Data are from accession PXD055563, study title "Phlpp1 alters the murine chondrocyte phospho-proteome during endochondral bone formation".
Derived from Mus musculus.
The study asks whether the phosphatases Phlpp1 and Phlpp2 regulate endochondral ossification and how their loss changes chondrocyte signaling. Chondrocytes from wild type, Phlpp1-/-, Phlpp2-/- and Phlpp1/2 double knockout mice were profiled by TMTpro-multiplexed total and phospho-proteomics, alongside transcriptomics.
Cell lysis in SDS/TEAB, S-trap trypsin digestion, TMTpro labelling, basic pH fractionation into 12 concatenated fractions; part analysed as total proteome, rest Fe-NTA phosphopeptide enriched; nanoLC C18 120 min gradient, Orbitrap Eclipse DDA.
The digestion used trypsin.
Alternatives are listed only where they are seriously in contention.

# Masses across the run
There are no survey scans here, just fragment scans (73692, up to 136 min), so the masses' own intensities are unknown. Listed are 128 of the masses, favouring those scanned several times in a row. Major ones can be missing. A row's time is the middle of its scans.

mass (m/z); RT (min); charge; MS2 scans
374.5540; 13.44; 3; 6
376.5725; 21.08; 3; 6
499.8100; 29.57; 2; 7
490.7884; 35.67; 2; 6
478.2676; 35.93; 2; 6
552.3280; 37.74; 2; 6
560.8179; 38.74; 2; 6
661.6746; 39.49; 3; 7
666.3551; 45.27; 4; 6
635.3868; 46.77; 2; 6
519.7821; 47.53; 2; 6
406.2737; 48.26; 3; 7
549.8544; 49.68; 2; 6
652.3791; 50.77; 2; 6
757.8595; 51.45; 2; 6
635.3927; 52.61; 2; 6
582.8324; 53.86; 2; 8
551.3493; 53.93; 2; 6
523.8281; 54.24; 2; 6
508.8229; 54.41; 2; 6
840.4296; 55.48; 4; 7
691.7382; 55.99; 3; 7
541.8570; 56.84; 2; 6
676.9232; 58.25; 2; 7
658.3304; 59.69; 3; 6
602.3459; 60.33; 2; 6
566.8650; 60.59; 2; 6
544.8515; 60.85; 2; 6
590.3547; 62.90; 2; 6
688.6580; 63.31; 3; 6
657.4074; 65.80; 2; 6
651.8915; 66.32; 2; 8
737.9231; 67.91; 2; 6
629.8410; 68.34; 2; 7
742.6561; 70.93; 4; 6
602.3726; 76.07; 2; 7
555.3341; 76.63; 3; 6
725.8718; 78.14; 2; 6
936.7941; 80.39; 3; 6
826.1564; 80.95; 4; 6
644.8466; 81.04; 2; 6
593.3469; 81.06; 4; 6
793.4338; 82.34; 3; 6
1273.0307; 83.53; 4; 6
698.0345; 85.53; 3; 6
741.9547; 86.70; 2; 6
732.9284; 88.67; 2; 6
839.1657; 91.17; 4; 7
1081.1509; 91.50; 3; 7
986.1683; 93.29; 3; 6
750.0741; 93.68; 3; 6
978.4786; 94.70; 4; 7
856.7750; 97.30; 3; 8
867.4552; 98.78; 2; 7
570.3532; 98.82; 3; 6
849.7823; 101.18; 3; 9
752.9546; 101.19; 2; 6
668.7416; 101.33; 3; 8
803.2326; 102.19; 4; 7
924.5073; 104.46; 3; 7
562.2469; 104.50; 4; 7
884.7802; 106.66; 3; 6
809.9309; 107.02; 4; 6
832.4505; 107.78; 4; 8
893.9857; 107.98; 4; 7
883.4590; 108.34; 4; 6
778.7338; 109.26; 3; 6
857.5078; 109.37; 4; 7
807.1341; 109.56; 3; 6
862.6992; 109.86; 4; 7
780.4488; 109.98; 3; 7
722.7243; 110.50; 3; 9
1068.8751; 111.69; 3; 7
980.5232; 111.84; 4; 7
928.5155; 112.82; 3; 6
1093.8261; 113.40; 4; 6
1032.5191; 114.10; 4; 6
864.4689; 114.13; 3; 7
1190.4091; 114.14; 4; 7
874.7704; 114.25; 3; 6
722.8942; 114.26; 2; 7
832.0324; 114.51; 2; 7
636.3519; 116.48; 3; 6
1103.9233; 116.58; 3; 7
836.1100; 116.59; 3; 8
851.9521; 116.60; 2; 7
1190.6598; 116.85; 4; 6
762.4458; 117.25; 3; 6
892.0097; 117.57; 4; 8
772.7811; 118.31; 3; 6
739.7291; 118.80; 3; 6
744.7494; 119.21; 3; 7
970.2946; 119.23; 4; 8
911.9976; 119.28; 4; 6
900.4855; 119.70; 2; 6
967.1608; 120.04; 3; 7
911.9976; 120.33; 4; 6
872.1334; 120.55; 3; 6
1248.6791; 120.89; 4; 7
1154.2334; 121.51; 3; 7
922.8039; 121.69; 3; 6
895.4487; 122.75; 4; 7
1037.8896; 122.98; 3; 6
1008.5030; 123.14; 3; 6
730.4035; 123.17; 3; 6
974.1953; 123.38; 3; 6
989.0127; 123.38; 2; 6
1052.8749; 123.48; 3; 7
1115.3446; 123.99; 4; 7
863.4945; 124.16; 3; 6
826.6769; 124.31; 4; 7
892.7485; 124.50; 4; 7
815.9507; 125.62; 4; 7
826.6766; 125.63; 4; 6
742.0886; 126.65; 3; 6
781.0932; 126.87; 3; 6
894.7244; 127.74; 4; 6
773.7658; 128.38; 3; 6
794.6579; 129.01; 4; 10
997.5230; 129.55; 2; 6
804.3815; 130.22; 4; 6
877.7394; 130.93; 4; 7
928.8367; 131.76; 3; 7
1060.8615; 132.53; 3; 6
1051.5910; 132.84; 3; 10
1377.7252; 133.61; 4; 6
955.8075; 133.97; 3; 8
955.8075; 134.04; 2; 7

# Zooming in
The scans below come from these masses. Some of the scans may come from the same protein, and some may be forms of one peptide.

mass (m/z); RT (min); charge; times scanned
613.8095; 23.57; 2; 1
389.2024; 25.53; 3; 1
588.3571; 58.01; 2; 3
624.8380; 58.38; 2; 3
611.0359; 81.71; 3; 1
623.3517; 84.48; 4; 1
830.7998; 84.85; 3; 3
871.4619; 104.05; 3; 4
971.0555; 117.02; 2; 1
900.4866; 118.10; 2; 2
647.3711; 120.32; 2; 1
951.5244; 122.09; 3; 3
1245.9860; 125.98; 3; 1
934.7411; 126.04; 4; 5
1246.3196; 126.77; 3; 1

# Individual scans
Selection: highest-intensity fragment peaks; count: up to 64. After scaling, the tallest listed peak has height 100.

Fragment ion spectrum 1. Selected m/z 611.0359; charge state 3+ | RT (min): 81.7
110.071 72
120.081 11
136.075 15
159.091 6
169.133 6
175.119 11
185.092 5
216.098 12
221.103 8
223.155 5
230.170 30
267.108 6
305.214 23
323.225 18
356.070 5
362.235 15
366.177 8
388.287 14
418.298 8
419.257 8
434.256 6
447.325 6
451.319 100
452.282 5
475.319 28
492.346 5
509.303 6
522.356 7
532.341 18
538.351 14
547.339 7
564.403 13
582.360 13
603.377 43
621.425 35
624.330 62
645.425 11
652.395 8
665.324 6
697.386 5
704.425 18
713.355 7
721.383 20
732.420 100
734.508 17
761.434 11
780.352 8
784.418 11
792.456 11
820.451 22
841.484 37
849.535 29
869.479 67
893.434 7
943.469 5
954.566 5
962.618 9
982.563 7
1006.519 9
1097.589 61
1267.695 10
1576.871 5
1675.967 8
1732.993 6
Annotation:
mz,ion
110.071,imm H
267.108,internal EH
305.214,tag ion
362.235,b1
366.177,internal HID
447.325,a2
451.319,y1
475.319,b2
564.403,y2
603.377,b3
621.425,y3
704.425,a4
732.420,b4
734.508,y4
841.484,a5
849.535,y5
869.479,b5
954.566,a6
962.618,y6
982.563,b6
1097.589,b7
1267.695,b9
ID: [+304.2071]-GIQEHIDLGIK[+304.2071]
How sure: 0.99
Alternatives: none

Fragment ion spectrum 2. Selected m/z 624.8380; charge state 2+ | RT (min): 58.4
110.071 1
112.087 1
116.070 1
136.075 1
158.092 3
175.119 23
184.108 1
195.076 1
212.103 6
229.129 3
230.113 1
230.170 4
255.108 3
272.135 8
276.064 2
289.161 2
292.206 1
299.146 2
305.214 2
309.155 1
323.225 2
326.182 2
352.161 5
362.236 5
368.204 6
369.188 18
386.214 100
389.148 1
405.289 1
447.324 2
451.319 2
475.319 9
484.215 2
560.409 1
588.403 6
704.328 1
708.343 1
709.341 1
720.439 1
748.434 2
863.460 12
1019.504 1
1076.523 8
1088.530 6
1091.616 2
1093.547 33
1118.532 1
Annotation:
mz,ion
112.087,imm R-NH3
158.092,y1-NH3
175.119,y1
184.108,internal PN-CO
212.103,internal PN
272.135,y2-NH3
276.064,internal C[+57.0215]D
289.161,y2
305.214,tag ion
362.236,b1
368.204,y3-H2O
369.188,y3-NH3
386.214,y3
389.148,internal LC[+57.0215]D
447.324,a2
475.319,b2
484.215,y4-NH3
560.409,a3
588.403,b3
720.439,a4
748.434,b4
863.460,b5
ID: [+304.2071]-GLLC[+57.0215]DPNR
How sure: 0.99
Alternatives: none

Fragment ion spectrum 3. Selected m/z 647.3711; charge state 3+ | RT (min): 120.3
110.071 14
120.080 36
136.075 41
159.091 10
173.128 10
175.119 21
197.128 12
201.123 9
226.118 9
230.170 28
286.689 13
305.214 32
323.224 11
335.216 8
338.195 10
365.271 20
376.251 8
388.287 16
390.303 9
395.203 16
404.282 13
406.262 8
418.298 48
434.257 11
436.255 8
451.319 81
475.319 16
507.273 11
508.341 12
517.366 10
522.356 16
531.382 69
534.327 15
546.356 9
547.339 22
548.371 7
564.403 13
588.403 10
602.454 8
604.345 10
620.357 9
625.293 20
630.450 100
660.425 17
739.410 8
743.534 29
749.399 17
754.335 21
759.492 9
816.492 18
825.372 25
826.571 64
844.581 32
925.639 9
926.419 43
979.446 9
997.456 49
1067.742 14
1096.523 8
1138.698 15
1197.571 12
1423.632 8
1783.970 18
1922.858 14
Annotation:
mz,ion
136.075,imm Y
173.128,internal TV-CO
175.119,y1
201.123,internal TV
305.214,tag ion
390.303,a1
395.203,y3
418.298,b1
531.382,b2
602.454,a3
625.293,y5
630.450,b3
743.534,b4
754.335,y6
825.372,y7
826.571,b5-H2O
844.581,b5
925.639,b6-H2O
926.419,y8
979.446,y9-H2O
997.456,y9
1096.523,y10
1197.571,y11
ID: [+304.2071]-LLVITVATAETEGYR
How sure: 0.99
Alternatives: none

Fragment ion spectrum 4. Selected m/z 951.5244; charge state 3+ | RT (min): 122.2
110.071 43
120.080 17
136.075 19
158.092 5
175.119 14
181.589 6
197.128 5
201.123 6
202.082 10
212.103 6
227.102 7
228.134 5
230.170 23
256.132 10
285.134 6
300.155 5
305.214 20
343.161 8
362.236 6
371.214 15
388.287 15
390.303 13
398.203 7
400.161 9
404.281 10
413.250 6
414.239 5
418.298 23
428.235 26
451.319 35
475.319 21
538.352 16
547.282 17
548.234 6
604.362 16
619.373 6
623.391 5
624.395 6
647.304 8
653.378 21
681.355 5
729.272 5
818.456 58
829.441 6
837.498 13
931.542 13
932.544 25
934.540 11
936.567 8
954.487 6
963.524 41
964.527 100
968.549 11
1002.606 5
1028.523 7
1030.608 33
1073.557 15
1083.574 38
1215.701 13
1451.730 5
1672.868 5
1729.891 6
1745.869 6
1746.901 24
Annotation: no ion series assigned
ID: no confident match

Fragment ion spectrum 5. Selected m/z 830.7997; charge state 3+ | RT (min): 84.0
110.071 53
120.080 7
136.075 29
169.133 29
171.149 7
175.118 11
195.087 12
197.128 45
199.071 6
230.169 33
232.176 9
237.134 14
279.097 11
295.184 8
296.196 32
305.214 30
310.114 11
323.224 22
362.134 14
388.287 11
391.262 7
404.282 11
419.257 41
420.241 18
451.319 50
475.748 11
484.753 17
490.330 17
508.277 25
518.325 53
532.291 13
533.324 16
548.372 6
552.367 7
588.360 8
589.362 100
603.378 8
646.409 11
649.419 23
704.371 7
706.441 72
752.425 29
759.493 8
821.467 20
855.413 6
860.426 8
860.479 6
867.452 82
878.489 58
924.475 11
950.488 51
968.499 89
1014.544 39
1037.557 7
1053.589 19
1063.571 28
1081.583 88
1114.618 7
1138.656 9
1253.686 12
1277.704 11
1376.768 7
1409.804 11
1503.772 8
Annotation:
mz,ion
110.071,imm H
136.075,imm Y
169.133,internal PV-CO
195.087,internal HG
197.128,internal PV
237.134,internal VH
279.097,internal YD
296.196,internal PVV
305.214,tag ion
310.114,internal HGN[+0.9840]
391.262,a1
419.257,b1
451.319,y1
490.330,a2
508.277,y7++
518.325,b2
552.367,y2
589.362,b3
649.419,y3
706.441,y4
752.425,b4
821.467,y5
860.479,y6-H2O
867.452,b5
878.489,y6
950.488,b6-H2O
968.499,b6
1053.589,a7
1063.571,b7-H2O
1081.583,b7
1114.618,y8
1277.704,b9
1376.768,b10
1409.804,y11
ID: [+304.2071]-NVAYDTLPVVVHGN[+0.9840]GPTK[+304.2071]
How sure: 0.99
Alternatives: none

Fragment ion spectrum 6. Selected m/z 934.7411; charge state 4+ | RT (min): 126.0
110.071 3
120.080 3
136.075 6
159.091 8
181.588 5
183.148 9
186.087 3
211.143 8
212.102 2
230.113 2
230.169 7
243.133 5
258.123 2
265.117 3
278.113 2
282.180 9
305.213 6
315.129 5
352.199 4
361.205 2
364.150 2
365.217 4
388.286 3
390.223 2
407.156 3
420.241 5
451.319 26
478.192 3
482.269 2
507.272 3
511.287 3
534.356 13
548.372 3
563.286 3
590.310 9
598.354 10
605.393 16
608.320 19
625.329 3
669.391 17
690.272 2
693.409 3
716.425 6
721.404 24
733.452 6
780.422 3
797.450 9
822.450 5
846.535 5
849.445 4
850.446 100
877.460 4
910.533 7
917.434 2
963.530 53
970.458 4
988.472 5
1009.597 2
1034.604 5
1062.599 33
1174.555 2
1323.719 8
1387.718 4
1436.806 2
Annotation:
mz,ion
136.075,imm Y
159.091,imm W
183.148,internal PI-CO
186.087,internal GQ
211.143,internal PI
212.102,internal TQ-H2O
230.113,internal TQ
243.133,internal LE
258.123,internal AW
278.113,internal NY
282.180,internal PIA
305.213,tag ion
315.129,internal GQE
364.150,internal YEA
407.156,internal NYE
420.241,b1
451.319,y1
478.192,internal NYEA
507.272,b2
511.287,internal PIATQ
534.356,y2-CH4SO
590.310,b3-H2O
598.354,y2
605.393,y3-CH4SO
608.320,b3
625.329,internal PIATQN
669.391,y3
693.409,a4
721.404,b4
733.452,y4-CH4SO
780.422,y4-NH3
797.450,y4
822.450,a5
846.535,y5-CH4SO
850.446,b5
910.533,y5
963.530,b6
1009.597,y6-CH4SO
1034.604,a7
1062.599,b7
1323.719,y9-CH4SO
1387.718,y9
1436.806,y10-CH4SO
ID: [+304.2071]-DSTLELVPIATQNYEAWLGQEYLQAM[+15.9949]K[+304.2071]
How sure: 0.99
Alternatives: none

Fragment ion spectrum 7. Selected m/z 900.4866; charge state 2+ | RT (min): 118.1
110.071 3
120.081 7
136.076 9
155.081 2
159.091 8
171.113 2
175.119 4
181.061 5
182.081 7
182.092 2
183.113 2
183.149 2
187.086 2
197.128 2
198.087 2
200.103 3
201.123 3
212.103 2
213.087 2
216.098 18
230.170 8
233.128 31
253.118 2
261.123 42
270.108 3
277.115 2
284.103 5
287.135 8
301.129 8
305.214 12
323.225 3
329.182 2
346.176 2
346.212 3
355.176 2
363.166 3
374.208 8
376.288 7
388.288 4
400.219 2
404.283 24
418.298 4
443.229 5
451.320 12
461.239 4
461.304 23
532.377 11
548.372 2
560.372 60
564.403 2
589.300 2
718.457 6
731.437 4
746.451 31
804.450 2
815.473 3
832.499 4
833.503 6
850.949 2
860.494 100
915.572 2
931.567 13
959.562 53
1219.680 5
Annotation:
mz,ion
136.076,imm Y
159.091,imm W
182.081,y1
183.113,internal IS-H2O
197.128,internal VP
198.087,internal SQ-H2O
200.103,internal QA
201.123,internal IS
216.098,internal SQ
233.128,internal PY-CO
253.118,y2
261.123,internal PY
287.135,internal SQA
301.129,internal WN
305.214,tag ion
329.182,internal ISQ
363.166,y3-H2O
374.208,internal PYI
376.288,a1
400.219,internal ISQA
404.283,b1
461.239,internal PYIS
461.304,b2
532.377,a3
560.372,b3
589.300,internal PYISQ
718.457,a4
746.451,b4
832.499,a5
860.494,b5
931.567,a6
959.562,b6
1219.680,b8
ID: [+304.2071]-VGVWNVPYISQAY
How sure: 0.99
Alternatives: none

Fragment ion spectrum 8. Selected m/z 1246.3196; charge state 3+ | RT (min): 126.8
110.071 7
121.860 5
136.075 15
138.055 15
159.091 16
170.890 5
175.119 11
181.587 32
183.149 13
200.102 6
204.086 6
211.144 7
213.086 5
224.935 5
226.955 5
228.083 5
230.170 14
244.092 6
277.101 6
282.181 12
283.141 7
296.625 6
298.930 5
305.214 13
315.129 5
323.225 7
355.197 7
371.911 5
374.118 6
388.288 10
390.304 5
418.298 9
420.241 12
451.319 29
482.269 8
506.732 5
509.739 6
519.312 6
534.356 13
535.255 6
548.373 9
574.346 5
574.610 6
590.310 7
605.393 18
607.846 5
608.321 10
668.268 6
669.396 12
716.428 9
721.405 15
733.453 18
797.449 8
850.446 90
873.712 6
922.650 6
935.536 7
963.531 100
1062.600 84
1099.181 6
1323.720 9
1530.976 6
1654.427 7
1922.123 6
Annotation:
mz,ion
136.075,imm Y
159.091,imm W
183.149,internal PI-CO
200.102,internal QA
211.144,internal PI
282.181,internal PIA
305.214,tag ion
315.129,internal GQE
420.241,b1
451.319,y1
534.356,y2-CH4SO
590.310,b3-H2O
605.393,y3-CH4SO
608.321,b3
669.396,y3
721.405,b4
733.453,y4-CH4SO
797.449,y4
850.446,b5
935.536,a6
963.531,b6
1062.600,b7
1323.720,y9-CH4SO
ID: [+304.2071]-DSTLELVPIATQNYEAWLGQEYLQAM[+15.9949]K[+304.2071] at M+1
How sure: 0.90
Alternatives: none

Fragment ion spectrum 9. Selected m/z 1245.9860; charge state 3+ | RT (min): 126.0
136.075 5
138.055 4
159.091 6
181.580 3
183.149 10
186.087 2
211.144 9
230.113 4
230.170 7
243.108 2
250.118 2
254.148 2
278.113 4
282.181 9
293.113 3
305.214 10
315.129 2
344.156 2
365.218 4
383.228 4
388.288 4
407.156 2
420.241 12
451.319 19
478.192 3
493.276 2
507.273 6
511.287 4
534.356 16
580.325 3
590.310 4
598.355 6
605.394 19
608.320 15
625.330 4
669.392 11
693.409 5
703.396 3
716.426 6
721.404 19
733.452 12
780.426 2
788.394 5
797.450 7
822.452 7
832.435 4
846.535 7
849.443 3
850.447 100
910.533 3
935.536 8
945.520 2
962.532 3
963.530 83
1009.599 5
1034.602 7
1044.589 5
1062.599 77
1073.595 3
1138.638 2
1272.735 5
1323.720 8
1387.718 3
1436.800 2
Same neutral mass as scan 6, in a different charge state and at about the same time. Recurring here: that scan's b6, b7, y1, y2, y3, y4, y5 and y9.
Annotation:
mz,ion
136.075,imm Y
159.091,imm W
183.149,internal PI-CO
186.087,internal GQ
211.144,internal PI
230.113,internal TQ
243.108,internal QN
250.118,internal NY-CO
278.113,internal NY
282.181,internal PIA
293.113,internal YE
305.214,tag ion
315.129,internal GQE
344.156,internal TQN
383.228,internal PIAT
407.156,internal NYE
420.241,b1
451.319,y1
478.192,internal NYEA
507.273,b2
511.287,internal PIATQ
534.356,y2-CH4SO
580.325,a3
590.310,b3-H2O
598.355,y2
605.394,y3-CH4SO
608.320,b3
625.330,internal PIATQN
669.392,y3
693.409,a4
703.396,b4-H2O
721.404,b4
733.452,y4-CH4SO
780.426,y4-NH3
797.450,y4
822.452,a5
832.435,b5-H2O
846.535,y5-CH4SO
850.447,b5
910.533,y5
935.536,a6
945.520,b6-H2O
963.530,b6
1009.599,y6-CH4SO
1034.602,a7
1044.589,b7-H2O
1062.599,b7
1073.595,y6
1138.638,y7-CH4SO
1272.735,b9
1323.720,y9-CH4SO
1387.718,y9
1436.800,y10-CH4SO
ID: [+304.2071]-DSTLELVPIATQNYEAWLGQEYLQAM[+15.9949]K[+304.2071]
How sure: 0.99
Alternatives: none

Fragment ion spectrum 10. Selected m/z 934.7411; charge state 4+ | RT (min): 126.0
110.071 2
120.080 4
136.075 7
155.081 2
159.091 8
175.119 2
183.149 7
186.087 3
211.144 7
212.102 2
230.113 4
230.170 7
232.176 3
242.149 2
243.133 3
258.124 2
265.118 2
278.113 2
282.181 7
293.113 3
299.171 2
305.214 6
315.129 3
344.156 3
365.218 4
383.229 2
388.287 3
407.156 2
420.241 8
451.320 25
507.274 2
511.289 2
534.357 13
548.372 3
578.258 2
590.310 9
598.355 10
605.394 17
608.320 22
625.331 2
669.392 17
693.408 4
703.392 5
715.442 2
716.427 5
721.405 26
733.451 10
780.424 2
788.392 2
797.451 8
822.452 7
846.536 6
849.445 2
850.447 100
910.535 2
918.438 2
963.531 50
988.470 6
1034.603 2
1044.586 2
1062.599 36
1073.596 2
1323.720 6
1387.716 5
The same precursor as scan 6 and at about the same time. Shared peaks include that scan's b6, b7, y1, y2, y3, y4, y5 and y9.
Annotation:
mz,ion
136.075,imm Y
159.091,imm W
183.149,internal PI-CO
186.087,internal GQ
211.144,internal PI
212.102,internal TQ-H2O
230.113,internal TQ
242.149,internal LQ
243.133,internal LE
258.124,internal AW
265.118,internal YE-CO
278.113,internal NY
282.181,internal PIA
293.113,internal YE
299.171,internal LGQ
305.214,tag ion
315.129,internal GQE
344.156,internal TQN
383.229,internal PIAT
407.156,internal NYE
420.241,b1
451.320,y1
507.274,b2
511.289,internal PIATQ
534.357,y2-CH4SO
590.310,b3-H2O
598.355,y2
605.394,y3-CH4SO
608.320,b3
625.331,internal PIATQN
669.392,y3
693.408,a4
703.392,b4-H2O
721.405,b4
733.451,y4-CH4SO
780.424,y4-NH3
797.451,y4
822.452,a5
846.536,y5-CH4SO
850.447,b5
910.535,y5
963.531,b6
1034.603,a7
1044.586,b7-H2O
1062.599,b7
1073.596,y6
1323.720,y9-CH4SO
1387.716,y9
ID: [+304.2071]-DSTLELVPIATQNYEAWLGQEYLQAM[+15.9949]K[+304.2071]
How sure: 0.99
Alternatives: none

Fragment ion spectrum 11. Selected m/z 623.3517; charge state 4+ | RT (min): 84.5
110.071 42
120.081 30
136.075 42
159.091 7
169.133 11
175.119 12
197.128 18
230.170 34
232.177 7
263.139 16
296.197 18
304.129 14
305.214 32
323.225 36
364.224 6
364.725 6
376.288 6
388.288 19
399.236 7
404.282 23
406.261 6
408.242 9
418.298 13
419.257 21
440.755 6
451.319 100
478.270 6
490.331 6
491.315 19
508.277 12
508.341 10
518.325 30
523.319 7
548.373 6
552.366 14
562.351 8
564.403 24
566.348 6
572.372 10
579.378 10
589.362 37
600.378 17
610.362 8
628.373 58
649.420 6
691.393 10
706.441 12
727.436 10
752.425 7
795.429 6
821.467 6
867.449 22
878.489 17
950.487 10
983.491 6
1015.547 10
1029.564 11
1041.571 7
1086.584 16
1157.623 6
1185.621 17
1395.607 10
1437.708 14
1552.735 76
Same neutral mass as scan 5, in a different charge state and at about the same time. Recurring here: that scan's b5, y1, y2, y3, y4, y5, y6 and y7++.
Annotation:
mz,ion
110.071,imm H
136.075,imm Y
296.197,internal PVV
305.214,tag ion
419.257,b1
451.319,y1
490.331,a2
508.277,y7++
518.325,b2
552.366,y2
589.362,b3
649.420,y3
706.441,y4
752.425,b4
821.467,y5
867.449,b5
878.489,y6
950.487,b6-H2O
1015.547,y7
ID: [+304.2071]-NVAYDTLPVVVHGN[+0.9840]GPTK[+304.2071]
How sure: 0.99
Alternatives: none

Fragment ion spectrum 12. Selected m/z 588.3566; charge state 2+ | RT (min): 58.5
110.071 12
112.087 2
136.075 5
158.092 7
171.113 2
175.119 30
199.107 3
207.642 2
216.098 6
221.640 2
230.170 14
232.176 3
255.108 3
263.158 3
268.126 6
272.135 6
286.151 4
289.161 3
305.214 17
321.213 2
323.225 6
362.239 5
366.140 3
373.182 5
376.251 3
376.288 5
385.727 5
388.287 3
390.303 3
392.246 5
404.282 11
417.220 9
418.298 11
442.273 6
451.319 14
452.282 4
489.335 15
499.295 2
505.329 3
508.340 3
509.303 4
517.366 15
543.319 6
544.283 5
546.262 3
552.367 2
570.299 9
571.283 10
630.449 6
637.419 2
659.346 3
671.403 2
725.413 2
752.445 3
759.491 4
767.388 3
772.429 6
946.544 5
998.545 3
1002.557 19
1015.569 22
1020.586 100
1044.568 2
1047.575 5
Annotation:
mz,ion
112.087,imm R-NH3
158.092,y1-NH3
175.119,y1
272.135,y2-NH3
289.161,y2
305.214,tag ion
376.288,a1
404.282,b1
417.220,y3
517.366,b2
546.262,y4
630.449,b3
659.346,y5
759.491,b4
772.429,y6
ID: [+304.2071]-VLIEQNR
How sure: 0.95
Alternatives: none

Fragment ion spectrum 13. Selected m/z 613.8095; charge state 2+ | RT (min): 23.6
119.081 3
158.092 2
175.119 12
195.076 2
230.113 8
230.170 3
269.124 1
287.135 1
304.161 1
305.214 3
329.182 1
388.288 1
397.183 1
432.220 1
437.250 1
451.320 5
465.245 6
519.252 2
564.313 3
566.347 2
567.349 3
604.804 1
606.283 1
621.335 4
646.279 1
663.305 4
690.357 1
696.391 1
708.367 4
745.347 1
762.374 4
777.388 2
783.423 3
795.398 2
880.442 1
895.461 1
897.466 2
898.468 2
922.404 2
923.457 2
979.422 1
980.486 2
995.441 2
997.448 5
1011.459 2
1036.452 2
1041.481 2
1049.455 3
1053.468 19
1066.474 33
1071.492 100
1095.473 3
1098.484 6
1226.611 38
Annotation:
mz,ion
158.092,y1-NH3
175.119,y1
287.135,y2-NH3
304.161,y2
305.214,tag ion
432.220,y3
437.250,a1
465.245,b1
519.252,y4
564.313,b2
604.804,prec-H2O++
606.283,y5
621.335,b3
646.279,y6-NH3
663.305,y6
690.357,b4-H2O
708.367,b4
745.347,y7-NH3
762.374,y7
777.388,b5-H2O
795.398,b5
895.461,a6
923.457,b6
1226.611,prec
ID: [+304.2071]-C[+57.0215]VGSSQER
How sure: 0.99
Alternatives: none

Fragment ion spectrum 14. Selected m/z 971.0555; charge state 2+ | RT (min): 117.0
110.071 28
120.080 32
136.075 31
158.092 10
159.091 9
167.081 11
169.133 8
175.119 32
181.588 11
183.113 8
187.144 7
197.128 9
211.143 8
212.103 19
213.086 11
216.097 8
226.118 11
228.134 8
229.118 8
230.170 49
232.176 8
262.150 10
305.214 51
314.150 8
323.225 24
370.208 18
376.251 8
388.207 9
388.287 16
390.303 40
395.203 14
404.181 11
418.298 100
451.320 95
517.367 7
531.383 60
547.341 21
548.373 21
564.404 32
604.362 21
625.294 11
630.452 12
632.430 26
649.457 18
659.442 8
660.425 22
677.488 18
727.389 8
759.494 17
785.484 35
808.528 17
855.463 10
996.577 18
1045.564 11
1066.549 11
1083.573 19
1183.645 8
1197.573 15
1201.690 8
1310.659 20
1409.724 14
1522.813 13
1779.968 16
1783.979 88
Annotation:
mz,ion
136.075,imm Y
158.092,y1-NH3
175.119,y1
305.214,tag ion
390.303,a1
395.203,y3
404.181,y7-H2O++
418.298,b1
531.383,b2
625.294,y5
630.452,b3
1197.573,y11
1310.659,y12
1409.724,y13
1522.813,y14
ID: [+304.2071]-LLVITVATAETEGYR at M+1
How sure: 0.99
Alternatives: none

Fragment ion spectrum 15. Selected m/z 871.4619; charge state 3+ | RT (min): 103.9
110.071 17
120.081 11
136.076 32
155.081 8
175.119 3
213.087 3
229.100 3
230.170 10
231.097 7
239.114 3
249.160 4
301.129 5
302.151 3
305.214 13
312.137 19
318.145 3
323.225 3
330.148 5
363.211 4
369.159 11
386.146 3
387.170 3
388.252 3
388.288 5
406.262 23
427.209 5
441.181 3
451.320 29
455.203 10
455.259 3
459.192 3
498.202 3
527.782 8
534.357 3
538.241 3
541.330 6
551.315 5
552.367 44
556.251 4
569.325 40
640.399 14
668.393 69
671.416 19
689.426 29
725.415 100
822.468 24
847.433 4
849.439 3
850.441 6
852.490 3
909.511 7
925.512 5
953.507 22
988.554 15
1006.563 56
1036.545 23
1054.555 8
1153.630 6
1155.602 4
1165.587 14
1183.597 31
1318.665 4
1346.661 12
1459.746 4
Annotation:
mz,ion
110.071,imm H
120.081,imm F
136.076,imm Y
155.081,internal GP
213.087,internal TE-H2O
229.100,internal PM
231.097,internal TE
239.114,internal HT
301.129,internal YH
302.151,internal FPG
305.214,tag ion
312.137,internal PMT-H2O
318.145,internal PGY
330.148,internal PMT
387.170,internal GPMT
406.262,b1
451.320,y1
455.203,internal PGYH
455.259,y5++
459.192,internal PMTE
534.357,y2-H2O
541.330,a2
551.315,b2-H2O
552.367,y2
556.251,internal PGYHT
569.325,b2
640.399,a3
668.393,b3
671.416,y3-H2O
689.426,y3
725.415,b4
822.468,b5
852.490,y4
909.511,y5
925.512,a6
953.507,b6
988.554,y6-H2O
1006.563,y6
1036.545,b7-H2O
1054.555,b7
1153.630,y7
1155.602,a8
1165.587,b8-H2O
1183.597,b8
1318.665,a9
1346.661,b9
1459.746,b10
ID: [+304.2071]-TYVGPMTEYLFPGYHTK[+304.2071]
How sure: 0.99
Alternatives: none

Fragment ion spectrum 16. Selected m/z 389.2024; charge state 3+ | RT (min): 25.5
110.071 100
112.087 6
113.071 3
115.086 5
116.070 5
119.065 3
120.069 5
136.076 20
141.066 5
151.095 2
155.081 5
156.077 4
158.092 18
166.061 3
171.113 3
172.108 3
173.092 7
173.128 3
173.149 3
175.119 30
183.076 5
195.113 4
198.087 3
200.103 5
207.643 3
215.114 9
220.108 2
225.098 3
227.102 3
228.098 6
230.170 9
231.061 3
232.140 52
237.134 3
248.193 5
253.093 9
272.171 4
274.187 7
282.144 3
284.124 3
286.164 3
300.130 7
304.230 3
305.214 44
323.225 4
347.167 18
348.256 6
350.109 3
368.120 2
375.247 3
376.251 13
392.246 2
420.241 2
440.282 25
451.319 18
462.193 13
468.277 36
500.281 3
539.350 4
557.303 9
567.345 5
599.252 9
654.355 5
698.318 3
Annotation:
mz,ion
110.071,imm H
112.087,imm R-NH3
136.076,imm Y
158.092,y1-NH3
175.119,y1
215.114,y2-NH3
225.098,internal HD-CO
231.061,internal DD
232.140,y2
237.134,internal VH
253.093,internal HD
300.130,y5++
305.214,tag ion
347.167,y3
368.120,internal HDD
440.282,a1
462.193,y4
468.277,b1
539.350,a2
567.345,b2
599.252,y5
698.318,y6
ID: [+304.2071]-YVHDDGR
How sure: 0.99
Alternatives: none

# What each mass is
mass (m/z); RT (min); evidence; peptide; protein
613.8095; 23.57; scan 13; [+304.2071]-C[+57.0215]VGSSQER; Meltf
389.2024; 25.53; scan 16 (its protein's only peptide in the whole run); [+304.2071]-YVHDDGR; Gmfg (rests on one peptide)
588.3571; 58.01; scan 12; [+304.2071]-VLIEQNR; Plod3 (or a close relative)
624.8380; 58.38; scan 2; [+304.2071]-GLLC[+57.0215]DPNR; Meltf
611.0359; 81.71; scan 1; [+304.2071]-GIQEHIDLGIK[+304.2071]; Rpl11
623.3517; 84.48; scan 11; [+304.2071]-NVAYDTLPVVVHGN[+0.9840]GPTK[+304.2071]; Plod3
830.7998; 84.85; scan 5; [+304.2071]-NVAYDTLPVVVHGN[+0.9840]GPTK[+304.2071]; Plod3
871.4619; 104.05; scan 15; [+304.2071]-TYVGPMTEYLFPGYHTK[+304.2071]; Plod3
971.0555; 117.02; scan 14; [+304.2071]-LLVITVATAETEGYR at M+1; Plod3
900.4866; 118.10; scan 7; [+304.2071]-VGVWNVPYISQAY; Plod3
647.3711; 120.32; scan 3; [+304.2071]-LLVITVATAETEGYR; Plod3
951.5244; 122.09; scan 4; unknown; -
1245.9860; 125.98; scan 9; [+304.2071]-DSTLELVPIATQNYEAWLGQEYLQAM[+15.9949]K[+304.2071]; Meltf
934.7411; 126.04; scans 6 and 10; [+304.2071]-DSTLELVPIATQNYEAWLGQEYLQAM[+15.9949]K[+304.2071]; Meltf
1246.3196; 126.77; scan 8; [+304.2071]-DSTLELVPIATQNYEAWLGQEYLQAM[+15.9949]K[+304.2071] at M+1; Meltf

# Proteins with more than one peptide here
- Scans 2, 6, 8, 9, 10 and 13: 3 peptides of Melanotransferrin (Meltf, Q9R0R1). These scans cover residues 327-361 and 545-552 of its 738 residues.
- Scans 3, 5, 7, 11, 12, 14 and 15: 5 peptides of Multifunctional procollagen lysine hydroxylase and glycosyltransferase LH3 (Plod3, Q9R0E1). These scans cover residues 42-56, 245-262, 408-414, 456-468 and 632-648 of its 741 residues. 1 of the peptides could also come from a close relative.